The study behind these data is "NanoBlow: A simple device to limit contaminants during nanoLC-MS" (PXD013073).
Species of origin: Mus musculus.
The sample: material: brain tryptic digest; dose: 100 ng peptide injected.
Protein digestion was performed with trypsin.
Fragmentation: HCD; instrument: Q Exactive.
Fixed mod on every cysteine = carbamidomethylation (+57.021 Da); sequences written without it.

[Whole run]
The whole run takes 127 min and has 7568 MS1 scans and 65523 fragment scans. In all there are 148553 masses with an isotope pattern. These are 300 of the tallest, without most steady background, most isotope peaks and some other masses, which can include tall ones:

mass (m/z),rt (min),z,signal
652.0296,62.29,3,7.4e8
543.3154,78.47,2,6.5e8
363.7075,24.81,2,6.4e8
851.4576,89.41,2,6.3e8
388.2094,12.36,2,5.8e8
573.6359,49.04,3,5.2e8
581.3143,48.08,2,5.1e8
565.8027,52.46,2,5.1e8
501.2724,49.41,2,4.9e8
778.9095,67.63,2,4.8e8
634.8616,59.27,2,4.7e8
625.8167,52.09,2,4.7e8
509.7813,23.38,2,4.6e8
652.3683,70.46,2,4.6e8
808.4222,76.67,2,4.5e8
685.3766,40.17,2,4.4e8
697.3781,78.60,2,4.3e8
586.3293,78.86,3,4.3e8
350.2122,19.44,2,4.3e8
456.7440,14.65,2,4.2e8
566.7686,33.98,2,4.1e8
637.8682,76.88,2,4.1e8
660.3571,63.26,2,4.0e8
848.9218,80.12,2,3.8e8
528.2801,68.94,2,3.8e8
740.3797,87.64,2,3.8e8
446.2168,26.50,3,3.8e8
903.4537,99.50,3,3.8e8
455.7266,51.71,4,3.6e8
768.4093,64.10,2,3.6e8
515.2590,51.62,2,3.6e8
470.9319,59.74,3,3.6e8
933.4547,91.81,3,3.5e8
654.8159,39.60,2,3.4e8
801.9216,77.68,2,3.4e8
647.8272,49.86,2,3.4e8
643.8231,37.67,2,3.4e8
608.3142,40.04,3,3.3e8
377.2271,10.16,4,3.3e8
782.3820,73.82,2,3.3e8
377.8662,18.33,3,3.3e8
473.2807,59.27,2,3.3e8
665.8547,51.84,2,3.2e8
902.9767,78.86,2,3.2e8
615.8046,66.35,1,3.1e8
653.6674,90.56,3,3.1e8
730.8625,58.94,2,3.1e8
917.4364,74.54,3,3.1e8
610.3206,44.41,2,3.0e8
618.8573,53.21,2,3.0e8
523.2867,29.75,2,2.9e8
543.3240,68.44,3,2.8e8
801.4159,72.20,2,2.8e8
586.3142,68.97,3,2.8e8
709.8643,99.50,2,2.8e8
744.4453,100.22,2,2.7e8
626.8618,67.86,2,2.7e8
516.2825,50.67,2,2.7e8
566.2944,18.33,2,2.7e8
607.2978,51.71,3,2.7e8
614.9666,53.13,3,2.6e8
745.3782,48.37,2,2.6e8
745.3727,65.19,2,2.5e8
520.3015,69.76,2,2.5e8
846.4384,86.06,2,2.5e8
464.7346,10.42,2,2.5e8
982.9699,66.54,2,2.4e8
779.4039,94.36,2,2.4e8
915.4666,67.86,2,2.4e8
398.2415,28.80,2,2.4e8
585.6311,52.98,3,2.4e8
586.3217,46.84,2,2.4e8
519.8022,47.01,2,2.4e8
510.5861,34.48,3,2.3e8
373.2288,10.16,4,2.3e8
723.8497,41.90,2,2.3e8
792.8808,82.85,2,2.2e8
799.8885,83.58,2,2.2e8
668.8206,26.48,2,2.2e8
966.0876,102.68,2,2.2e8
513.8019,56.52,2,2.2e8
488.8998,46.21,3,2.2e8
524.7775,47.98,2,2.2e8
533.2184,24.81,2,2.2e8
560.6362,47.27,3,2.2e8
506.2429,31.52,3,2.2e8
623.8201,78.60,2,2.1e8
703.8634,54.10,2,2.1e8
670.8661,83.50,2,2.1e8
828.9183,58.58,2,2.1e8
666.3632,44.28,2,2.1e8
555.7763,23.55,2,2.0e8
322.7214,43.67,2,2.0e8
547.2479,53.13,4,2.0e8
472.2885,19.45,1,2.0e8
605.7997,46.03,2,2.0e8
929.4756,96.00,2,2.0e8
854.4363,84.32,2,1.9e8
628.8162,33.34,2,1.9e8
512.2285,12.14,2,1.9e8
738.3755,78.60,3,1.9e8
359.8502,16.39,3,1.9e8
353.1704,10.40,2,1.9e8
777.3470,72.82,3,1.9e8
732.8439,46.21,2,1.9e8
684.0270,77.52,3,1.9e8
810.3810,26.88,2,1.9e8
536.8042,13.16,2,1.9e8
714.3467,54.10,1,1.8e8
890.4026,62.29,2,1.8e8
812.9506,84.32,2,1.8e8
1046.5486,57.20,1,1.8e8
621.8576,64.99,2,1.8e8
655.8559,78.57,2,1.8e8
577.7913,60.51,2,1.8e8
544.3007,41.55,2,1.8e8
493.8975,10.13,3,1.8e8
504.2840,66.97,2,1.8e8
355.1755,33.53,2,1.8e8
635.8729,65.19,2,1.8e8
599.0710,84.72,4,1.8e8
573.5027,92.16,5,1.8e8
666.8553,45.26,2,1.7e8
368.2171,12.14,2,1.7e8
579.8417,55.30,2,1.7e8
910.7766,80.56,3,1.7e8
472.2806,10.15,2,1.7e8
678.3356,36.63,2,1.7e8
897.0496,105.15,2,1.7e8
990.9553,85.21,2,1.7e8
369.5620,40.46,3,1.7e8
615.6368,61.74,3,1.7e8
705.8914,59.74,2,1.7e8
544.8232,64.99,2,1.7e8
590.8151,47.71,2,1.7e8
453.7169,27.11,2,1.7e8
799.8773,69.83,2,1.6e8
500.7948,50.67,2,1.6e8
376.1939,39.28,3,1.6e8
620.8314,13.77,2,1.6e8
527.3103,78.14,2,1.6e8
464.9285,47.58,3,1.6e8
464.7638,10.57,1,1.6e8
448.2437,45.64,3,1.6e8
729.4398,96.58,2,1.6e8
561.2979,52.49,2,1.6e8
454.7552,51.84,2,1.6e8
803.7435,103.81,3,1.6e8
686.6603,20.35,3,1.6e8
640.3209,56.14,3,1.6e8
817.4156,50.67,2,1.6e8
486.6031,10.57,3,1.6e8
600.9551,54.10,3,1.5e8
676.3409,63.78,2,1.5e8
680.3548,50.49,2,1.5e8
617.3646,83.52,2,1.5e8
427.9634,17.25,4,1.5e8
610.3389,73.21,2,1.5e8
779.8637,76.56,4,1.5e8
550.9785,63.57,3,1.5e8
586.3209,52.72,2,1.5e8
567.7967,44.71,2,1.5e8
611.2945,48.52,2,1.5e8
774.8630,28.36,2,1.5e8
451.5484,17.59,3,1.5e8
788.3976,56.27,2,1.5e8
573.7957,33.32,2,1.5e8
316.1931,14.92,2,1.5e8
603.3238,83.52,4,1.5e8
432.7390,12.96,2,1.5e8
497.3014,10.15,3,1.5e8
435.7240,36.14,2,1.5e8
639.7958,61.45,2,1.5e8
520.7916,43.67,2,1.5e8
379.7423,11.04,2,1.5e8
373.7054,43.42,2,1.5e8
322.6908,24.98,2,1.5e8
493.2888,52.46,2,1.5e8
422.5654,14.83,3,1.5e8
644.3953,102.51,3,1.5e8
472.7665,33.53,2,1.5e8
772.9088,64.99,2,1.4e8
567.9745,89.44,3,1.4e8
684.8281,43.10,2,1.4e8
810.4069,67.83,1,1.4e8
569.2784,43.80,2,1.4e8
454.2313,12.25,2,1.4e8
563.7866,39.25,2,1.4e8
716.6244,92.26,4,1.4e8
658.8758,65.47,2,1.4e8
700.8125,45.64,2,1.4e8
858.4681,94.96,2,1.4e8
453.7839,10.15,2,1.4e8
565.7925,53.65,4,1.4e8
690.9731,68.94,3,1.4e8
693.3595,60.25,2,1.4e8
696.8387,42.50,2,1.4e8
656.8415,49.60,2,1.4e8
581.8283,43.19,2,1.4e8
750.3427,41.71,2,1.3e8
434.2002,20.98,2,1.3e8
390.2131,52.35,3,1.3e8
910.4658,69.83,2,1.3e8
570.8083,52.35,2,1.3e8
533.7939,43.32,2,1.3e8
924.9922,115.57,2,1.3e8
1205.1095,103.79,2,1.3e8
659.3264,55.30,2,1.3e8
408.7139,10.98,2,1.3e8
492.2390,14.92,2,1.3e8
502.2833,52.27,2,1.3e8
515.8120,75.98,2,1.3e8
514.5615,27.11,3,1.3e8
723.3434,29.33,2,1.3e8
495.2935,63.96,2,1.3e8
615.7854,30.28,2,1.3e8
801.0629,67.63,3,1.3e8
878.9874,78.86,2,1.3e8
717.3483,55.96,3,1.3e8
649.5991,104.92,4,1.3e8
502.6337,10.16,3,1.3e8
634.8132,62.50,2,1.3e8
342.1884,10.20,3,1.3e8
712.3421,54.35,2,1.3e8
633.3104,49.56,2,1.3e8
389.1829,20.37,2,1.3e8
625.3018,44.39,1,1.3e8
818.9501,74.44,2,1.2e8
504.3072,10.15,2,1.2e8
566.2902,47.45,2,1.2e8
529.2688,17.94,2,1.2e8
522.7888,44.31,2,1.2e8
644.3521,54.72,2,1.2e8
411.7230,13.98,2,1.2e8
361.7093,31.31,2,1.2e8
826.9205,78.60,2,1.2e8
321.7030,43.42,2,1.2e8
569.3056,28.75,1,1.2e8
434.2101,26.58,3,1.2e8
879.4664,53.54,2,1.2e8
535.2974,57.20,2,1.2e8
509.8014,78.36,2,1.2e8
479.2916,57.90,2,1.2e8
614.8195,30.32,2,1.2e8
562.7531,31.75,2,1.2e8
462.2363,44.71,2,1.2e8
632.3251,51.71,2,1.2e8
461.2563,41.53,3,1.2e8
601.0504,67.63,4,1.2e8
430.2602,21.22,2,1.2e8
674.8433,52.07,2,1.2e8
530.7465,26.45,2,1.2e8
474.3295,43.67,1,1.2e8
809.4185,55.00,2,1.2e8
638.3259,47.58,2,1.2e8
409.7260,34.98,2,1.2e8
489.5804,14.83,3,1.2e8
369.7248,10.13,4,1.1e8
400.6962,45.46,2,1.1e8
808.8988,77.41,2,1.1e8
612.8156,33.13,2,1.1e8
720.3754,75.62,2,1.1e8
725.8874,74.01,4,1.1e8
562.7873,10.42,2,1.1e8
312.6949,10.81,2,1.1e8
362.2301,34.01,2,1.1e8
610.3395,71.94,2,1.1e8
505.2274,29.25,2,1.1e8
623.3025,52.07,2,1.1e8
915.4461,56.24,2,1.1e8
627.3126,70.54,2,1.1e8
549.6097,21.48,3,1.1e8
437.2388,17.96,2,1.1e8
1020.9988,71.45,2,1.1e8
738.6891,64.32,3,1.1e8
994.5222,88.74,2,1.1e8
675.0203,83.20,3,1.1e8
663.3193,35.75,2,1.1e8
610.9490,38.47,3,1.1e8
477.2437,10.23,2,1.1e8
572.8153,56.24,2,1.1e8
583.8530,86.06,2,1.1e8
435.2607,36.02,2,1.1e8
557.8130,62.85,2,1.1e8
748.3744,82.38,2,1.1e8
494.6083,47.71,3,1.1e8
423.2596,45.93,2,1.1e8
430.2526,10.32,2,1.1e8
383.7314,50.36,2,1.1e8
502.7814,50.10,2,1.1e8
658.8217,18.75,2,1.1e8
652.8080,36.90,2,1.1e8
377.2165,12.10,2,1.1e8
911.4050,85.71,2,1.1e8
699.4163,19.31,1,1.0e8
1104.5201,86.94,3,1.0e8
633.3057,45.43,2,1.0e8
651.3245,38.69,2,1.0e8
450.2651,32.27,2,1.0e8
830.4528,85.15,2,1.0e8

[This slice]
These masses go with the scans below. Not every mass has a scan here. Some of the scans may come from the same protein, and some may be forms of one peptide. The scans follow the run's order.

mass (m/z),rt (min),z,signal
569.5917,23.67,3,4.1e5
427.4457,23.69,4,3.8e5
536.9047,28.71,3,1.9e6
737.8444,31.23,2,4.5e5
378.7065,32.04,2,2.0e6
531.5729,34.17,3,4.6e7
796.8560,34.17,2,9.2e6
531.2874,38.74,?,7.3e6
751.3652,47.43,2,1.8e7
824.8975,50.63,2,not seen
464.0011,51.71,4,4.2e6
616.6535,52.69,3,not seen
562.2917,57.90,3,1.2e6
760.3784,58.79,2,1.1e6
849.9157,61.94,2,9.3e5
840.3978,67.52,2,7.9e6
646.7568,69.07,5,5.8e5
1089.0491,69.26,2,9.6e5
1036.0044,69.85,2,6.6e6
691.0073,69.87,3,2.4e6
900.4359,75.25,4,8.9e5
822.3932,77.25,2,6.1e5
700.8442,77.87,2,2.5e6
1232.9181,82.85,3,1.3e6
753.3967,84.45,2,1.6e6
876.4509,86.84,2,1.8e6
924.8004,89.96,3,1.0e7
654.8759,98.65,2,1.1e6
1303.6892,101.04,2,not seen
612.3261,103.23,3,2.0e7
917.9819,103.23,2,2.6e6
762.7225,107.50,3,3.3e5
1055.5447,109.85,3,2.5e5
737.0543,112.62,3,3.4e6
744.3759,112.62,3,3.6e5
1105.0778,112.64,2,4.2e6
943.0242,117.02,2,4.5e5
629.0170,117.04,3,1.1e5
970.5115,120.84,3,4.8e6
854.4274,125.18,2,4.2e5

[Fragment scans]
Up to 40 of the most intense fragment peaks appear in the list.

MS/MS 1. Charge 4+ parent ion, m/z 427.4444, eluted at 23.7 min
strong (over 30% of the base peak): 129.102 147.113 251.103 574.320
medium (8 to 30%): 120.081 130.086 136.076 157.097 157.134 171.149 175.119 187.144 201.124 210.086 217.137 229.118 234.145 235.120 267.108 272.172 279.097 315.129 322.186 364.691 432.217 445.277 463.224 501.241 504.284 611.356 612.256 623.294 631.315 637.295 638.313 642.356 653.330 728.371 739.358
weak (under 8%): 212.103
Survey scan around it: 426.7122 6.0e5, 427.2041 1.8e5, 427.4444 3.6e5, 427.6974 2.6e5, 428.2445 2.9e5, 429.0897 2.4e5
Candidate: DGMQPSPHEPPYHSK (probable)
Assignments: 129.102 is y1-H2O; 147.113 is y1; 136.076 is imm. Y; 728.371 is y6; 130.086 is y1-NH3; 364.691 is y6 2+; 638.313 is y11 2+; 631.315 is y5; 234.145 is y2

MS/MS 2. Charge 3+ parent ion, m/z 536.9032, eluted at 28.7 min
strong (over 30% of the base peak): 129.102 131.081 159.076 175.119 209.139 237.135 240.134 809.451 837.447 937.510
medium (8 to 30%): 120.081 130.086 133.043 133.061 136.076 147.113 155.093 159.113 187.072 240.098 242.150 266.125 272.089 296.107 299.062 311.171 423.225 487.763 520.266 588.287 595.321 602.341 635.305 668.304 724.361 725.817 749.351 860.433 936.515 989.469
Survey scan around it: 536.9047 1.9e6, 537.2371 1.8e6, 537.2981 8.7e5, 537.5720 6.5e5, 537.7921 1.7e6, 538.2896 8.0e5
Candidate: SADCSVEEEPW(ox)KR (favoured) or SADCSVEEEP(ox)WKR (outside chance)
The doubt is over which residue is modified.
Assignments (top candidate): 131.081 is a2; 175.119 is y1; 159.076 is b2; 602.341 is y4; 725.817 is y11 2+; 989.469 is y7; 668.304 is y10 2+; 860.433 is y6; 133.043 is imm. C(cam); 588.287 is y9 2+

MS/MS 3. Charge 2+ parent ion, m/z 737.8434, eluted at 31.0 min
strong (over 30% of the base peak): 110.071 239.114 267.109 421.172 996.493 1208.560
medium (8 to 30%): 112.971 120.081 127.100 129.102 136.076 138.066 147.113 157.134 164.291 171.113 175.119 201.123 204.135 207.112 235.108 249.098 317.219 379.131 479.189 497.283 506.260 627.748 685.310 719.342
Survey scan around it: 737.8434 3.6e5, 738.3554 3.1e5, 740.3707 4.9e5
Candidate: HEPDPCLEPAPGR (probable)
Assignments: 267.109 is b2; 996.493 is y9; 110.071 is imm. H; 239.114 is a2; 249.098 is b2-H2O; 497.283 is y5; 479.189 is b4; 175.119 is y1

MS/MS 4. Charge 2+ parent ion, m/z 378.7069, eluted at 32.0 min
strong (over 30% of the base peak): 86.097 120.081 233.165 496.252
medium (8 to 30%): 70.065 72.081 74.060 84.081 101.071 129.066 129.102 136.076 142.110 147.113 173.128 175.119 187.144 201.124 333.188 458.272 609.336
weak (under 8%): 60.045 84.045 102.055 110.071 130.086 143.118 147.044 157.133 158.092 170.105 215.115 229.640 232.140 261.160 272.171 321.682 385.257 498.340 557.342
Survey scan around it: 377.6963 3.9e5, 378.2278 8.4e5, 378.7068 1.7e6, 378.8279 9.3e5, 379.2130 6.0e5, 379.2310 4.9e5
Candidate: unidentified

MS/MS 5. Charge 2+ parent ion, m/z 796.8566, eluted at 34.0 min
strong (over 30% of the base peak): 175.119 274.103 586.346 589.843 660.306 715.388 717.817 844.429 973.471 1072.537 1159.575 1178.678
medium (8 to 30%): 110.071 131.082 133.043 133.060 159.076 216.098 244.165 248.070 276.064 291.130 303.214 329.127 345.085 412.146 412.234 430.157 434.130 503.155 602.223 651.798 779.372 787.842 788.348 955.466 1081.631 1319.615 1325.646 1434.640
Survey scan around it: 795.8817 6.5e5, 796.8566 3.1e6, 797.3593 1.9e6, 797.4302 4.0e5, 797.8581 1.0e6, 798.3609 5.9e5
Candidate: SADCSVEEEPWKR (secure)
Assignments: 973.471 is y7; 586.346 is y4; 1159.575 is y9; 717.817 is y11 2+; 844.429 is y6; 175.119 is y1; 715.388 is y5; 1072.537 is y8; 274.103 is b3; 660.306 is y10 2+; 159.076 is b2; 131.082 is a2; 276.064 is internal-DC; 788.348 is precursor-NH3 2+; 133.043 is imm. C(cam); 1319.615 is y10; 787.842 is precursor-H2O 2+; 434.130 is b4; 248.070 is internal-CS; 955.466 is y7-H2O; 503.155 is b5-H2O; 303.214 is y2; 651.798 is y10-NH3 2+; 1434.640 is y11; 412.234 is internal-PWK; 602.223 is b6-H2O

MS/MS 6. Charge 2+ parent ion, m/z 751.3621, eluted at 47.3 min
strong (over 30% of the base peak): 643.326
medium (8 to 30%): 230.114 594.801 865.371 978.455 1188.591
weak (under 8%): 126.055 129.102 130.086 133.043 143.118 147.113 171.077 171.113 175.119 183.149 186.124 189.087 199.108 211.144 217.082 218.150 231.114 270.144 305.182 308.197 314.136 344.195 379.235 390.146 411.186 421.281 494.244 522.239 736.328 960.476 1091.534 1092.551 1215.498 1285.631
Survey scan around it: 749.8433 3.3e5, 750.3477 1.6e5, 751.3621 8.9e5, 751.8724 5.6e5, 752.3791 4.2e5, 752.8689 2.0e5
Candidate: TDPPIIEGNMESAK (secure)
Assignments: 643.326 is y12 2+; 1188.591 is y11; 978.455 is y9; 594.801 is y11 2+; 865.371 is y8; 147.113 is y1; 129.102 is y1-H2O; 308.197 is internal-PPI; 183.149 is internal-PI-CO; 305.182 is y3; 736.328 is y7; 217.082 is b2; 211.144 is internal-PI; 130.086 is y1-NH3; 1091.534 is y10; 421.281 is internal-PPII; 189.087 is a2; 218.150 is y2; 411.186 is b4; 314.136 is b3

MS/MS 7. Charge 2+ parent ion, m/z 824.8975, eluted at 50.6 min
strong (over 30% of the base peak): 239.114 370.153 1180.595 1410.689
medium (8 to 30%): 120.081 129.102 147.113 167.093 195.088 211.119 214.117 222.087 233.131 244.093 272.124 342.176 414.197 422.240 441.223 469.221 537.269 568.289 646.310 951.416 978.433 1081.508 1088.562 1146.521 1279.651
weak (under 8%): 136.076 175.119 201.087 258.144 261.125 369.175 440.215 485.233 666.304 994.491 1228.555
Candidate: THMVVSNTLEDFQK (probable)
Assignments: 239.114 is b2; 370.153 is b3; 1410.689 is y12; 469.221 is b4; 1081.508 is y9; 1279.651 is y11; 129.102 is y1-H2O; 147.113 is y1; 537.269 is y4; 568.289 is b5; 422.240 is y3; 120.081 is imm. F; 211.119 is a2; 666.304 is y5; 994.491 is y8; 258.144 is y2-NH3

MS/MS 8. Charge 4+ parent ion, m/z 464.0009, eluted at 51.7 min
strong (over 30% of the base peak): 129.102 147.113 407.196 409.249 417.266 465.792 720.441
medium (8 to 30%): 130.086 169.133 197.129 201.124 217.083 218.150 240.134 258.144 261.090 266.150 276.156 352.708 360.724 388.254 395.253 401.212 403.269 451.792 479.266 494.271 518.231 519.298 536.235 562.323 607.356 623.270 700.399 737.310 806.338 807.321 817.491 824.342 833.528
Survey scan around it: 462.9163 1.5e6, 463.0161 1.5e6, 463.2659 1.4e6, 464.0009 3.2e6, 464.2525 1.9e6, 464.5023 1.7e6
Candidate: LKDHLLIPVSNSEMEK (secure)
Assignments: 417.266 is b7 2+; 147.113 is y1; 129.102 is y1-H2O; 407.196 is y3; 720.441 is b6; 465.792 is b8 2+; 623.270 is y5; 833.528 is b7; 360.724 is b6 2+; 169.133 is internal-PV-CO; 130.086 is y1-NH3; 807.321 is y7-NH3; 258.144 is y2-H2O; 276.156 is y2; 824.342 is y7; 737.310 is y6; 607.356 is b5; 197.129 is internal-PV; 536.235 is y4; 518.231 is y4-H2O; 217.083 is internal-SE; 806.338 is y7-H2O; 494.271 is b4; 261.090 is internal-EM

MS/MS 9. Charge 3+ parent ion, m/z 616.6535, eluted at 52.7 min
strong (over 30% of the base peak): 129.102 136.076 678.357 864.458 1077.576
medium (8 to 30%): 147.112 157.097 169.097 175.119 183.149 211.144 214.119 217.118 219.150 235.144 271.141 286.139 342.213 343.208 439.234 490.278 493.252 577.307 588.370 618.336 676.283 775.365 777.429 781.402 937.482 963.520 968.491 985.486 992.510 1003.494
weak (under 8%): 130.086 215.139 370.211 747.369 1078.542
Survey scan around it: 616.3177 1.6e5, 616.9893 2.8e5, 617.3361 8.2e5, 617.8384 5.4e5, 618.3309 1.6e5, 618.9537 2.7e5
Candidate: LGHPPPPGASGVYQAFPR (probable)
Assignments: 136.076 is imm. Y; 781.402 is y6; 490.278 is y4; 175.119 is y1; 618.336 is y5; 968.491 is b11; 937.482 is y8; 1078.542 is y10-NH3

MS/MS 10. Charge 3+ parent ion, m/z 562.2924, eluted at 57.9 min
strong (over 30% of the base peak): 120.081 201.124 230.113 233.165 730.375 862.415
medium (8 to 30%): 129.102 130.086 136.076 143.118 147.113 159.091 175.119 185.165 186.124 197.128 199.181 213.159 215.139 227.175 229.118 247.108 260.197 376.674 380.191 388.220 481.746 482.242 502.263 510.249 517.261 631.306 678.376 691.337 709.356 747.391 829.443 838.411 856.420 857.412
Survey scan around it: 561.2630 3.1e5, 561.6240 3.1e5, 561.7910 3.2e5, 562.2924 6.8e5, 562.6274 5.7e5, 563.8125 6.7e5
Candidate: EHIIDTFVVENPSGK (secure)
Assignments: 120.081 is imm. F; 730.375 is y7; 129.102 is y1-H2O; 388.220 is y4; 631.306 is y6; 147.113 is y1; 709.356 is b6; 856.420 is b7; 502.263 is y5; 838.411 is b7-H2O; 380.191 is b3; 130.086 is y1-NH3; 186.124 is y2-H2O; 829.443 is y8; 691.337 is b6-H2O

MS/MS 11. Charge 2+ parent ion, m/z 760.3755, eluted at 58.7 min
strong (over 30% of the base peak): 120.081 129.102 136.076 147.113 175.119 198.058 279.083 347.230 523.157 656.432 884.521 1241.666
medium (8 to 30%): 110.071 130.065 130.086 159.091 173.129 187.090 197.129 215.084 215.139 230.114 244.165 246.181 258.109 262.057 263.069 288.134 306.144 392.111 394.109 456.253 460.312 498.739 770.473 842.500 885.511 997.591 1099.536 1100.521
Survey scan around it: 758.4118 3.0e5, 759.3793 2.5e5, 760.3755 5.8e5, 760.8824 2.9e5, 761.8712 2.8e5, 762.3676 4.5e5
Candidate: MM(ox)DEINNPVLTVK (favoured) or M(ox)MDEINNPVLTVK (outside chance)
The doubt is over which residue is modified.
Assignments (top candidate): 129.102 is y1-H2O; 884.521 is y8; 1241.666 is y11; 279.083 is b2; 147.113 is y1; 347.230 is y3; 656.432 is y6; 523.157 is b4; 394.109 is b3; 460.312 is y4; 997.591 is y9; 130.086 is y1-NH3; 246.181 is y2; 215.084 is b2-CH4SO; 770.473 is y7; 392.111 is internal-M(ox)DE

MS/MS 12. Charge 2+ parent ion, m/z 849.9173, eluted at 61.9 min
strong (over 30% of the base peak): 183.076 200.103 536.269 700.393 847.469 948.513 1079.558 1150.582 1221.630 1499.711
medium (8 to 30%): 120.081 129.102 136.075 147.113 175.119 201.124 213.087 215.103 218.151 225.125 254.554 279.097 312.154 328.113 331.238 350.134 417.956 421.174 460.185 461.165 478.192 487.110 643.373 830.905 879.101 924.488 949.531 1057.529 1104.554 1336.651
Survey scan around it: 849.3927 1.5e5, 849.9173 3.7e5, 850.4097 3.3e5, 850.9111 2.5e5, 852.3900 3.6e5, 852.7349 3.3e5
Candidate: AQYDAAMTFGPSQIAK (secure)
Assignments: 200.103 is b2; 700.393 is y7; 1079.558 is y10; 948.513 is y9; 1150.582 is y11; 1221.630 is y12; 1499.711 is y14; 183.076 is b2-NH3; 847.469 is y8; 1336.651 is y13; 643.373 is y6; 147.113 is y1; 129.102 is y1-H2O; 120.081 is imm. F; 350.134 is internal-YDA; 218.151 is y2; 136.075 is imm. Y; 421.174 is internal-YDAA; 461.165 is b4-NH3; 478.192 is b4; 201.124 is y2-NH3; 279.097 is internal-YD; 460.185 is b4-H2O; 331.238 is y3

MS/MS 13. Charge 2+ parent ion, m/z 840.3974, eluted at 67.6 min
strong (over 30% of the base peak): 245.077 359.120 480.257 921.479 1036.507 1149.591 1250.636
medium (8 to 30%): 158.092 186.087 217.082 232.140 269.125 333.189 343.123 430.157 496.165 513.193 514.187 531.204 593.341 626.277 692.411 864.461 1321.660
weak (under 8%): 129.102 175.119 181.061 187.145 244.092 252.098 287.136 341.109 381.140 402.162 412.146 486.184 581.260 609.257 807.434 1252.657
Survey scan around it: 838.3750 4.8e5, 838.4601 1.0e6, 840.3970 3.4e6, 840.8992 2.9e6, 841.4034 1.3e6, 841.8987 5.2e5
Candidate: DENATLDGGDVLFTGR (secure)
Assignments: 1036.507 is y10; 1149.591 is y11; 921.479 is y9; 1250.636 is y12; 359.120 is b3; 245.077 is b2; 480.257 is y4; 430.157 is b4; 333.189 is y3; 692.411 is y6; 593.341 is y5; 513.193 is b5-H2O; 217.082 is a2; 232.140 is y2; 269.125 is internal-NAT-H2O; 626.277 is b6-H2O; 864.461 is y8; 531.204 is b5; 186.087 is internal-NA; 158.092 is y1-NH3; 175.119 is y1; 402.162 is a4; 341.109 is b3-H2O; 807.434 is y7; 244.092 is internal-EN; 287.136 is internal-NAT; 412.146 is b4-H2O

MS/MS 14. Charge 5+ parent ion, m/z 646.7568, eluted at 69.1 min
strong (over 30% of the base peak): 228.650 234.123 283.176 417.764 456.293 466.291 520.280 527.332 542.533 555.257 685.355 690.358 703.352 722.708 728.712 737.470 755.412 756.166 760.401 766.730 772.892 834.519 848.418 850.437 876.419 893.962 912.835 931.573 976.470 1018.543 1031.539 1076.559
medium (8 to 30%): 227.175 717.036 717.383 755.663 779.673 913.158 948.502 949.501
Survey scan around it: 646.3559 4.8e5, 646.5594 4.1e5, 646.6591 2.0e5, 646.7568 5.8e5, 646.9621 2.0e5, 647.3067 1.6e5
Candidate: LPPGKPGVGDVSRPFSPPIHSSSPPPIAPLAR at M+2 (uncertain)
Assignments: 456.293 is y4; 466.291 is y9 2+; 737.470 is y7; 834.519 is y8; 931.573 is y9; 527.332 is y5; 417.764 is y8 2+; 283.176 is internal-PGK; 228.650 is y4 2+

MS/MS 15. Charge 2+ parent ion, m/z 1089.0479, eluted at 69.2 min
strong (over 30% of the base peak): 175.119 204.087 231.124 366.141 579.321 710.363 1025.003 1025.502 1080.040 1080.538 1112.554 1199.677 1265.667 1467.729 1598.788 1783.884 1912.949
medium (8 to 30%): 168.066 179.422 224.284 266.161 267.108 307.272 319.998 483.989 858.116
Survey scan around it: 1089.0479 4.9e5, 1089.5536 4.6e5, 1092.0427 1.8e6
Candidate: KHEALMSDLSAYGSSIQALR (probable)
Assignments: 1025.502 is b9; 1025.003 is y19 2+; 1598.788 is y15; 1467.729 is y14; 1080.538 is precursor-NH3 2+; 1265.667 is y12; 1112.554 is b10; 175.119 is y1; 1080.040 is precursor-H2O 2+; 579.321 is b5; 710.363 is b6; 267.108 is internal-HE; 266.161 is b2

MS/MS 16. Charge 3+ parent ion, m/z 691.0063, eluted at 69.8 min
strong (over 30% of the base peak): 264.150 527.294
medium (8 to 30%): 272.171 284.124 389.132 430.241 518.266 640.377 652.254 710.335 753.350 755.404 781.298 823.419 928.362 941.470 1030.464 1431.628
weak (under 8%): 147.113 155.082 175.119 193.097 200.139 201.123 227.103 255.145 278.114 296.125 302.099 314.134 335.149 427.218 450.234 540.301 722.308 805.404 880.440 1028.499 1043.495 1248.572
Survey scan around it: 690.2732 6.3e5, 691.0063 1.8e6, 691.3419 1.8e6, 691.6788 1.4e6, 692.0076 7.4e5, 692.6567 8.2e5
Candidate: GPEPDTIIGYSGEDLPSAPR (secure)
Assignments: 527.294 is y5; 264.150 is y5 2+; 640.377 is y6; 430.241 is y4; 755.404 is y7; 941.470 is y9; 284.124 is b3; 1431.628 is b14; 389.132 is internal-SGED; 272.171 is y2; 710.335 is b7; 823.419 is b8; 1028.499 is y10; 880.440 is b9; 175.119 is y1; 155.082 is b2; 227.103 is internal-PE; 255.145 is y2-NH3; 427.218 is internal-PDTI; 1043.495 is b10; 540.301 is internal-PDTII; 805.404 is b8-H2O; 302.099 is internal-GED; 314.134 is internal-PDT; 296.125 is internal-PDT-H2O
Likely interfering peptide: THNSALEYNIFEGMECR (3+), giving 335.149 is y2; 652.254 is y5; 753.350 is b7; 781.298 is y6; 928.362 is y7; 1030.464 is b9

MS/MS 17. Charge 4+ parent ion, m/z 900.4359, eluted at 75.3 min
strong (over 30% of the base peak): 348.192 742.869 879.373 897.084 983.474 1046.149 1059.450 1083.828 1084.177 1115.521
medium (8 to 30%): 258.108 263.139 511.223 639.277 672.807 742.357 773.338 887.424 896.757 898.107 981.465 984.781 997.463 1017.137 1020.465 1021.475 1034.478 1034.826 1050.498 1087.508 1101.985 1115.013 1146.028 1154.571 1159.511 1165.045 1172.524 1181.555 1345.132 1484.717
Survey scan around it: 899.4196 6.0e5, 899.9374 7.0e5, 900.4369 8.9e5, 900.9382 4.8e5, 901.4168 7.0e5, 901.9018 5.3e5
Candidate: SFLLSTPYPHYHLGLLPDSDMTSHSQHSTATR at M+2 (probable)
Assignments: 348.192 is b3; 983.474 is y26 3+; 879.373 is y16 2+; 897.084 is y24 3+ iso1; 1046.149 is y28 3+; 1084.177 is b29 3+; 1083.828 is y29 3+; 1050.498 is b28 3+; 1146.028 is y21 2+; 1021.475 is b27 3+; 896.757 is y24 3+; 1017.137 is y27 3+; 773.338 is y14 2+; 887.424 is y8

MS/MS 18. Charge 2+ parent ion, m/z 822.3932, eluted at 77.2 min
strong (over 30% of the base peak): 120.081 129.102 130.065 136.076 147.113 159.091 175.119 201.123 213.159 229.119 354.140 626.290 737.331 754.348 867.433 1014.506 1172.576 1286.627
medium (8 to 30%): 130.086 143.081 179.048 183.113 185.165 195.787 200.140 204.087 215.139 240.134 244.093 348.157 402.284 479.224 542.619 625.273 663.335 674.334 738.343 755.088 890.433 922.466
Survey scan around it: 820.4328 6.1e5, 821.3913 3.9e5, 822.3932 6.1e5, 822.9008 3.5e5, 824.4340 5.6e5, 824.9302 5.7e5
Candidate: LDENSAFLQFNW(diox)K (probable)
Assignments: 1014.506 is y7; 626.290 is y4; 754.348 is y5; 201.123 is a2; 147.113 is y1; 867.433 is y6; 120.081 is imm. F; 229.119 is b2; 129.102 is y1-H2O; 1172.576 is y9; 159.091 is imm. W; 737.331 is y5-NH3; 1286.627 is y10; 479.224 is y3; 244.093 is internal-EN; 890.433 is b8; 130.086 is y1-NH3; 348.157 is y2-NH3

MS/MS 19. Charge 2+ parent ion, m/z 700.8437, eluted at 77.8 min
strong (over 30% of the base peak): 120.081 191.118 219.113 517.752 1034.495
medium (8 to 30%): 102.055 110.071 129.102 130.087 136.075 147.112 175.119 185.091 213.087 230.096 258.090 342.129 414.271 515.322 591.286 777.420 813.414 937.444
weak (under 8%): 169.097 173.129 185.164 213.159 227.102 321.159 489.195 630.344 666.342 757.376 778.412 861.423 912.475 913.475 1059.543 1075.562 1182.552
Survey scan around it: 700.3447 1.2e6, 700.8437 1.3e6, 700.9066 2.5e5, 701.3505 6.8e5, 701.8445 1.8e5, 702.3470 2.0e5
Candidate: DPEFVFYDQLK (secure)
Assignments: 120.081 is imm. F; 147.112 is y1; 129.102 is y1-H2O; 342.129 is b3; 213.087 is b2; 136.075 is imm. Y; 813.414 is y6; 185.091 is a2; 102.055 is imm. E; 130.087 is y1-NH3; 1059.543 is y8; 489.195 is b4; 666.342 is y5; 912.475 is y7
Likely interfering peptide: AFFPCFDTPAVK (2+), giving 219.113 is b2; 414.271 is y4; 630.344 is y6; 937.444 is y8; 1034.495 is y9

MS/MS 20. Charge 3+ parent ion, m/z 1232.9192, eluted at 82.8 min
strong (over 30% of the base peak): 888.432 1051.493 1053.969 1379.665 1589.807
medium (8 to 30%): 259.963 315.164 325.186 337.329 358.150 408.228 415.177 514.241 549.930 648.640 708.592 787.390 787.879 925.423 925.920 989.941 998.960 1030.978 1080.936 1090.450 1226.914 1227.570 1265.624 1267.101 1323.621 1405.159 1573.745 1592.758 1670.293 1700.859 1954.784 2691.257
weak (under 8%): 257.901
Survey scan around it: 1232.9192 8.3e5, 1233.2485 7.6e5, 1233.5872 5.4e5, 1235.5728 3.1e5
Candidate: YGHGVSEEDKGFGPIFEEQPINTIYPEESLEGK at M+1 (favoured) or YGHGVSEEDKGFGPIFEEQ(deam)PINTIYPEESLEGK (outside chance)
A deamidated peptide is hard to tell from a heavier isotope of the unmodified one.
Assignments (top candidate): 888.432 is y8; 1051.493 is y9; 1589.807 is y14; 1053.969 is b19 2+; 1379.665 is y12; 514.241 is b5; 989.941 is b18 2+; 925.920 is b17 2+ iso1; 358.150 is b3; 1265.624 is y11; 925.423 is b17 2+; 1226.914 is precursor-NH3 3+; 1573.745 is b15; 315.164 is y3-H2O; 415.177 is b4; 325.186 is internal-PIN

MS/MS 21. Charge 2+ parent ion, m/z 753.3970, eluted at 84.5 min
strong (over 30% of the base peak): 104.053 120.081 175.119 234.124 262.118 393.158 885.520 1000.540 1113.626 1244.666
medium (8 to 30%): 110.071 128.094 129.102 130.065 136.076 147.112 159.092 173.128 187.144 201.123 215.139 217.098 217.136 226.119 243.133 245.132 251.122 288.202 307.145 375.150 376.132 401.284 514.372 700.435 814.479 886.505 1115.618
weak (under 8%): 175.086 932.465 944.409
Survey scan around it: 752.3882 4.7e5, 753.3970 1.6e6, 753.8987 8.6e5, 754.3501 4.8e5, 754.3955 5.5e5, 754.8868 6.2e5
Candidate: NFMLDANGELLIR (secure)
Assignments: 234.124 is a2; 262.118 is b2; 1113.626 is y10; 1000.540 is y9; 393.158 is b3; 104.053 is imm. M; 120.081 is imm. F; 175.119 is y1; 885.520 is y8; 1244.666 is y11; 814.479 is y7; 243.133 is internal-EL; 215.139 is internal-EL-CO; 700.435 is y6; 514.372 is y4; 217.136 is internal-ML-CO; 401.284 is y3; 376.132 is b3-NH3; 288.202 is y2; 375.150 is b3-H2O; 245.132 is internal-ML

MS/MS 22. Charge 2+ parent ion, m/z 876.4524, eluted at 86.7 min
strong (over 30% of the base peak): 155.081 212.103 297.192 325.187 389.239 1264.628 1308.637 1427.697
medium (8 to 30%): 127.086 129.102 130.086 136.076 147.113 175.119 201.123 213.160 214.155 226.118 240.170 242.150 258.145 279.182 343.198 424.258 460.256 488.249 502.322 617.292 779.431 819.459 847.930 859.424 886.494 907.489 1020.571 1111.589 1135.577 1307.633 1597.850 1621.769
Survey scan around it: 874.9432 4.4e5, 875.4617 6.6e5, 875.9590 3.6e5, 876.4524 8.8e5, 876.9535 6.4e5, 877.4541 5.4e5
Candidate: GPGIYEDLQNYILEK (secure)
Assignments: 297.192 is a4; 1427.697 is y11; 212.103 is b3; 325.187 is b4; 155.081 is b2; 1264.628 is y10; 389.239 is y3; 136.076 is imm. Y; 147.113 is y1; 214.155 is internal-LQ-CO; 460.256 is a5; 242.150 is internal-LQ; 129.102 is y1-H2O; 127.086 is a2; 779.431 is y6; 907.489 is y7; 1020.571 is y8; 488.249 is b5; 258.145 is y2-H2O; 502.322 is y4; 130.086 is y1-NH3; 617.292 is b6; 847.930 is y14 2+

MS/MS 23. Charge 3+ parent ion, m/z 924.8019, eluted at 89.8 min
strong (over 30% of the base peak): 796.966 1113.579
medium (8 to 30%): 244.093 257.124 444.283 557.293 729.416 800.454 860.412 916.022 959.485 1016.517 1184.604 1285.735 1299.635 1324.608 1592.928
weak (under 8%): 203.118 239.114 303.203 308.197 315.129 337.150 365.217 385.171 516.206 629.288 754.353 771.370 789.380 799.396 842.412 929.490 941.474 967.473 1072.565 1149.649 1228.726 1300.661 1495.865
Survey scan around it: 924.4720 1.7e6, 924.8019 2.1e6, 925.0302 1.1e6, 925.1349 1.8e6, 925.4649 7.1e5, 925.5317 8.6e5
Candidate: GDGPYSLVAVINSAQDAPSEAPTEVGVK at M+1 (favoured) or GDGPYSLVAVIN(deam)SAQDAPSEAPTEVGVK (outside chance)
A deamidated peptide is hard to tell from a heavier isotope of the unmodified one.
Assignments (top candidate): 1113.579 is y11; 557.293 is y11 2+; 729.416 is y7; 959.485 is b10; 800.454 is y8; 244.093 is internal-QD; 860.412 is b9; 1016.517 is y10; 1184.604 is y12; 1299.635 is y13; 303.203 is y3; 1072.565 is b11; 789.380 is b8; 385.171 is internal-APSE; 315.129 is internal-AQD; 929.490 is y9; 365.217 is y7 2+; 941.474 is b10-H2O; 771.370 is b8-H2O; 842.412 is b9-H2O

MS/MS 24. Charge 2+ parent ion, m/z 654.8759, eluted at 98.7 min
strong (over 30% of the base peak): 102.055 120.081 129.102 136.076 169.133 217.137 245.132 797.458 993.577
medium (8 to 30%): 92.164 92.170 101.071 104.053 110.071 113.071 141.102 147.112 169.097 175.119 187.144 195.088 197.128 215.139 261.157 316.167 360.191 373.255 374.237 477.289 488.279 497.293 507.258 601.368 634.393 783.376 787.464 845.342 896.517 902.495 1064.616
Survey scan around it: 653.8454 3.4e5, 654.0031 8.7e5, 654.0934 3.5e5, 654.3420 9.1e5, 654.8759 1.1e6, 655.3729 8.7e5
Candidate: IMAPVYFILGGK (secure)
Assignments: 217.137 is a2; 245.132 is b2; 169.133 is internal-PV-CO; 129.102 is y1-H2O; 993.577 is y9; 120.081 is imm. F; 797.458 is y7; 136.076 is imm. Y; 497.293 is y9 2+; 197.128 is internal-PV; 1064.616 is y10; 261.157 is y3; 104.053 is imm. M; 169.097 is internal-AP; 896.517 is y8; 374.237 is y4; 634.393 is y6; 316.167 is b3; 141.102 is internal-AP-CO; 507.258 is internal-PVYF; 360.191 is internal-PVY; 147.112 is y1
Likely interfering peptide: GHYTEGAELVDSVLDVVR (3+), giving 175.119 is y1; 195.088 is b2; 373.255 is y3; 488.279 is y4; 601.368 is y5; 787.464 is y7; 845.342 is b8; 902.495 is y8

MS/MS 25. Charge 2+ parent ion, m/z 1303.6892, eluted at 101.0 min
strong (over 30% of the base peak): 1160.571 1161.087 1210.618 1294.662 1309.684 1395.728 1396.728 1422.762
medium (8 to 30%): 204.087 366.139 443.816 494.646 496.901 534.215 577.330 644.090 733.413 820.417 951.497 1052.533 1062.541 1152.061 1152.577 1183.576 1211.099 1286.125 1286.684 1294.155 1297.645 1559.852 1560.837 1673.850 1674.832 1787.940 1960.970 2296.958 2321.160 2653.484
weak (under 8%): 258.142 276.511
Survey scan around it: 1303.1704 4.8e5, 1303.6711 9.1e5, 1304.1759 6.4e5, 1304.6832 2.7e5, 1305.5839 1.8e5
Candidate: LTDFNFLM(ox)VLGKGSFGKVMLSER at M+1 (uncertain)
Assignments: 1210.618 is b10; 1294.662 is precursor-NH3 2+; 1396.728 is b12 iso1; 1395.728 is b12; 1294.155 is precursor-H2O 2+

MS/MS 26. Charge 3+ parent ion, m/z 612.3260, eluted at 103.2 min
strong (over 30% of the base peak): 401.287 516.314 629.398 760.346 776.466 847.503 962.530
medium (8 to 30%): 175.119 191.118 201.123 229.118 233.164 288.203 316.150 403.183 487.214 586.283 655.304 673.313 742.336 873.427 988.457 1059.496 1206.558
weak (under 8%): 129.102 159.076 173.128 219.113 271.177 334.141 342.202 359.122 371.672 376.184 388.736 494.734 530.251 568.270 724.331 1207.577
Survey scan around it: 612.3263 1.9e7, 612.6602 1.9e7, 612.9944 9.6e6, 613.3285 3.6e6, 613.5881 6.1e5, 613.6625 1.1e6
Candidate: KNDEVSSLDAFLDLIR (secure)
Assignments: 629.398 is y5; 516.314 is y4; 776.466 is y6; 962.530 is y8; 401.287 is y3; 847.503 is y7; 760.346 is b7; 988.457 is b9; 175.119 is y1; 586.283 is b5; 1059.496 is b10; 742.336 is b7-H2O; 229.118 is internal-EV; 487.214 is b4; 288.203 is y2; 673.313 is b6; 403.183 is internal-EVSS; 316.150 is internal-EVS; 873.427 is b8; 201.123 is internal-SL; 655.304 is b6-H2O; 1206.558 is b11; 191.118 is internal-AF-CO; 173.128 is internal-SL-CO; 219.113 is internal-AF; 376.184 is internal-FLD; 371.672 is b7-H2O 2+; 359.122 is internal-NDE; 494.734 is b9 2+; 334.141 is internal-DAF; 342.202 is internal-LDL; 271.177 is y2-NH3; 530.251 is b10 2+; 388.736 is y6 2+; 568.270 is b5-H2O

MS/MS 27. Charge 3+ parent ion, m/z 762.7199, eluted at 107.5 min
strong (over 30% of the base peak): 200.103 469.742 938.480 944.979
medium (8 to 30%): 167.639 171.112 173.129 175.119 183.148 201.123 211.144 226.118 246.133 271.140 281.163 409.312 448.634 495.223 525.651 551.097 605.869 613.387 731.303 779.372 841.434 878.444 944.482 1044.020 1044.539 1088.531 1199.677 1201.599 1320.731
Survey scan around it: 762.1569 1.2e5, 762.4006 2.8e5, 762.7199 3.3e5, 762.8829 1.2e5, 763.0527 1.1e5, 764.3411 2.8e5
Candidate: AQAQPIQLTDLFPGMTYTLR and a sodium ion in place of a proton (+21.982 Da), position not fixed by the fragments (uncertain)
Assignments: 938.480 is y8; 200.103 is b2; 469.742 is y8 2+; 944.979 is y16 2+ iso1; 944.482 is y16 2+; 1088.531 is b10; 1044.020 is y18 2+; 1201.599 is b11; 841.434 is y7; 175.119 is y1; 495.223 is internal-D(na)LFP; 226.118 is internal-QP; 183.148 is internal-PI-CO; 271.140 is b3; 211.144 is internal-PI

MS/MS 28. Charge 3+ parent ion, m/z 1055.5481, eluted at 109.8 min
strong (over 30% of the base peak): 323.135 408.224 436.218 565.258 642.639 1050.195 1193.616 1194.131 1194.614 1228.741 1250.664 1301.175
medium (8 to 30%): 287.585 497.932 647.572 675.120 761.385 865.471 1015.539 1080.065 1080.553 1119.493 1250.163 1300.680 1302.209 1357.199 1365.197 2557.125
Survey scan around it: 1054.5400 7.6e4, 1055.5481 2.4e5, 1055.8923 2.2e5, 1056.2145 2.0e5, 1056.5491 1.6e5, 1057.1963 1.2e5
Candidate: (pyro)-QPNLETINLEWDHPEHPNGILIGYILR (probable)
Assignments: 323.135 is b3; 1250.664 is y21 2+ iso1; 1301.175 is y22 2+ iso1; 408.224 is a4; 436.218 is b4; 1193.616 is y20 2+; 1228.741 is y11; 565.258 is b5; 1365.197 is y23 2+; 761.385 is b7-H2O; 1250.163 is y21 2+; 1300.680 is y22 2+; 1080.065 is y18 2+; 1015.539 is y17 2+

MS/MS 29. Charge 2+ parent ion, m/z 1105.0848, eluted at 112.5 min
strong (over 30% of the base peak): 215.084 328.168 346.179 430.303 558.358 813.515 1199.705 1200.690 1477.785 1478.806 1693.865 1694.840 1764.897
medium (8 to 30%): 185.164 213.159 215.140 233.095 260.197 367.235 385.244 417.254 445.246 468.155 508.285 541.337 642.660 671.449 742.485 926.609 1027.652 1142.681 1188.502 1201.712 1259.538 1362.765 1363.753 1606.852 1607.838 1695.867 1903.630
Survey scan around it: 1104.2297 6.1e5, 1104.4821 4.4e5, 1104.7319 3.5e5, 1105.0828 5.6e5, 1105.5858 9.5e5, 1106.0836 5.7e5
Candidate: MTLVASEDYGDTLAAIQGLLK (secure)
Assignments: 328.168 is b3-H2O; 1764.897 is y17; 1693.865 is y16; 346.179 is b3; 1199.705 is y12; 813.515 is y8; 1477.785 is y14; 558.358 is y5; 215.084 is b2-H2O; 430.303 is y4; 233.095 is b2; 445.246 is b4; 417.254 is a4; 742.485 is y7; 1027.652 is y10; 1362.765 is y13; 1606.852 is y15; 671.449 is y6; 260.197 is y2; 541.337 is y5-NH3; 215.140 is internal-TL; 926.609 is y9; 1142.681 is y11; 213.159 is internal-LV; 385.244 is internal-TLVA; 185.164 is internal-LV-CO

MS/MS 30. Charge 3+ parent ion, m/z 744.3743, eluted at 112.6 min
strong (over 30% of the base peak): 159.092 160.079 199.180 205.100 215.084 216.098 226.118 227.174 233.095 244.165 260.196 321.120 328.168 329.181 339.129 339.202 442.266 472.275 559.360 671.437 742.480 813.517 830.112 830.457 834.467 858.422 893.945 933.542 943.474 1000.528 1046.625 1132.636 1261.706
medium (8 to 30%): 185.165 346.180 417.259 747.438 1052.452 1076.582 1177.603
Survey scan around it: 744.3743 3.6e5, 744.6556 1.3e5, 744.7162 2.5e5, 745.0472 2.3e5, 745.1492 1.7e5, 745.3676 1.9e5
Candidate: MTLVASEDYGDTLAAIQGLLK and a sodium ion in place of a proton (+21.982 Da), position not fixed by the fragments (uncertain)
Assignments: 893.945 is y17 2+; 813.517 is y8; 260.196 is y2; 328.168 is b3-H2O; 742.480 is y7; 215.084 is b2-H2O; 943.474 is y18 2+; 233.095 is b2; 671.437 is y6; 205.100 is a2; 858.422 is y16 2+; 346.180 is b3

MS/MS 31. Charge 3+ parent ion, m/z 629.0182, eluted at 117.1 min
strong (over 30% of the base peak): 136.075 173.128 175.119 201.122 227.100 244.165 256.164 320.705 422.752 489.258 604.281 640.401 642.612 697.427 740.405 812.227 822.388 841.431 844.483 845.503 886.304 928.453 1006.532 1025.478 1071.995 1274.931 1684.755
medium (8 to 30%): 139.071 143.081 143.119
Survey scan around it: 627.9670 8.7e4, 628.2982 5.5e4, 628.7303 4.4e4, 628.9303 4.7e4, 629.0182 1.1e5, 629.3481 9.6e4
Candidate: LPSISDLDSIFGPVLSPK (probable)
Assignments: 844.483 is y8; 697.427 is y7; 320.705 is y6 2+; 244.165 is y2; 640.401 is y6; 841.431 is b8; 928.453 is b9; 422.752 is y8 2+

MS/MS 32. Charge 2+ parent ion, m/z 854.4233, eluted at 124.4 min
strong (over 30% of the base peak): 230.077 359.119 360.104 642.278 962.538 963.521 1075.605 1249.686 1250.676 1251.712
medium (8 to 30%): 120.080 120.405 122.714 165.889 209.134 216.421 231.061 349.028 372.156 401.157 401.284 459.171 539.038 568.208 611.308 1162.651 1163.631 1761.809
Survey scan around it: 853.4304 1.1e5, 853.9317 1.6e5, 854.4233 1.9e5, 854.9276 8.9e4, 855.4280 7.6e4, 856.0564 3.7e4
Relative to scan 26, this peptide measures about 127.12 Da lighter. The peaks in common include scan 26's y3 and y8. Shifted by that mass: that scan's b5 to 459.171 (b4 here).
Candidate: N(deam)DEVSSLDAFLDLIR (probable)
Assignments: 1249.686 is y11; 962.538 is y8; 360.104 is b3; 1075.605 is y9; 1162.651 is y10; 401.284 is y3; 459.171 is b4; 120.080 is imm. F; 231.061 is b2

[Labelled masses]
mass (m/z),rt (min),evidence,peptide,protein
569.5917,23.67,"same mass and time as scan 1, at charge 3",DGMQPSPHEPPYHSK,Sgip1
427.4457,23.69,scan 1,DGMQPSPHEPPYHSK,Sgip1
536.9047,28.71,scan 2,SADCSVEEEPW(ox)KR (uncertain),"Slc1a2, if the peptide is right"
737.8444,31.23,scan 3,HEPDPCLEPAPGR,Brsk1
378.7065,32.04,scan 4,unassigned,-
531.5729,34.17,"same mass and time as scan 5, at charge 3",SADCSVEEEPWKR,Slc1a2
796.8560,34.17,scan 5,SADCSVEEEPWKR,Slc1a2
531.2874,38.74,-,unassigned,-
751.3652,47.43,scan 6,TDPPIIEGNMESAK,Cntn1
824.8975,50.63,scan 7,THMVVSNTLEDFQK,Eprs1
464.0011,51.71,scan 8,LKDHLLIPVSNSEMEK,Ddah1
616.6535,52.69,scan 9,LGHPPPPGASGVYQAFPR,Sec16a
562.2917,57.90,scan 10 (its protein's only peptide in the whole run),EHIIDTFVVENPSGK,Nmt2 (rests on one peptide)
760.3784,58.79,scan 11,MM(ox)DEINNPVLTVK (site uncertain),Mtco2
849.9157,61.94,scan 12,AQYDAAMTFGPSQIAK,Arsa
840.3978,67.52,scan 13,DENATLDGGDVLFTGR,Ddah1
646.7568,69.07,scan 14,LPPGKPGVGDVSRPFSPPIHSSSPPPIAPLAR at M+2 (uncertain),"Sgip1, if the peptide is right"
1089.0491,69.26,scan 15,KHEALMSDLSAYGSSIQALR,Sptan1
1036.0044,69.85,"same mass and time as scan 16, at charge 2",GPEPDTIIGYSGEDLPSAPR,Nfasc
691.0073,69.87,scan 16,GPEPDTIIGYSGEDLPSAPR,Nfasc
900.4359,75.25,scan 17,SFLLSTPYPHYHLGLLPDSDMTSHSQHSTATR at M+2,Dlg2
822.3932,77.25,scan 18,LDENSAFLQFNW(diox)K,Sptan1
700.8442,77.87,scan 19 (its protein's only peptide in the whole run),DPEFVFYDQLK,Ncln (rests on one peptide)
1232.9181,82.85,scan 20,YGHGVSEEDKGFGPIFEEQPINTIYPEESLEGK at M+1 (uncertain),Cntn1
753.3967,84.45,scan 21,NFMLDANGELLIR,Cntn1
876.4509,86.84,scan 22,GPGIYEDLQNYILEK,Tmx4
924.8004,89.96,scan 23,GDGPYSLVAVINSAQDAPSEAPTEVGVK at M+1 (uncertain),Cntn1
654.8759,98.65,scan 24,IMAPVYFILGGK,Asah1
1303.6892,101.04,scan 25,LTDFNFLM(ox)VLGKGSFGKVMLSER at M+1 (only a guess),"Prkcb, if the peptide is right"
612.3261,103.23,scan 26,KNDEVSSLDAFLDLIR,Slc1a2
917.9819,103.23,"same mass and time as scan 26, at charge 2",KNDEVSSLDAFLDLIR,Slc1a2
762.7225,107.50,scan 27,AQAQPIQLTDLFPGMTYTLR + a sodium ion in place of a proton (+21.982 Da) (site open) (only a guess),"Nfasc, if the peptide is right"
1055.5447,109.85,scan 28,(pyro)-QPNLETINLEWDHPEHPNGILIGYILR,Nfasc
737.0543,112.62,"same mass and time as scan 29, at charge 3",MTLVASEDYGDTLAAIQGLLK,Sptan1
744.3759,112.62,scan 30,"MTLVASEDYGDTLAAIQGLLK plus a sodium ion in place of a proton (+21.982 Da), site not determined (only a guess)","Sptan1, if the peptide is right"
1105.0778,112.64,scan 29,MTLVASEDYGDTLAAIQGLLK,Sptan1
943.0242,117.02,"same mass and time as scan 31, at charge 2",LPSISDLDSIFGPVLSPK,Sgip1
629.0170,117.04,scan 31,LPSISDLDSIFGPVLSPK,Sgip1
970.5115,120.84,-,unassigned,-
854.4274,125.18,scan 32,N(deam)DEVSSLDAFLDLIR,Slc1a2

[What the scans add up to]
- Scans 1 and 31: 2 peptides of SH3-containing GRB2-like protein 3-interacting protein 1 (Sgip1, Q8VD37). These scans cover residues 31-45 and 285-302 of its 806 residues. Scan 14 may belong here too.
- Scans 5, 26 and 32: 3 peptides of Excitatory amino acid transporter 2 (Slc1a2, P43006). These scans cover residues 158-173 and 558-570 of its 572 residues. Scan 2 may belong here too.
- Scans 6, 20, 21 and 23: 4 peptides of Contactin-1 (Cntn1, P12960). These scans cover residues 28-60, 561-573, 656-669 and 793-820 of its 1020 residues.
- Scans 8 and 13: 2 peptides of N(G),N(G)-dimethylarginine dimethylaminohydrolase 1 (Ddah1, Q9CWS0). These scans cover residues 121-136 and 252-267 of its 285 residues.
- Scans 15, 18 and 29: 3 peptides of Spectrin alpha chain, non-erythrocytic 1 (Sptan1, P16546). These scans cover residues 931-950, 1890-1910 and 1972-1984 of its 2472 residues. Scan 30 may belong here too.
- Scans 16 and 28: 2 peptides of Neurofascin (Nfasc, Q810U3). These scans cover residues 810-829 and 835-861 of its 1240 residues. Scan 27 may belong here too.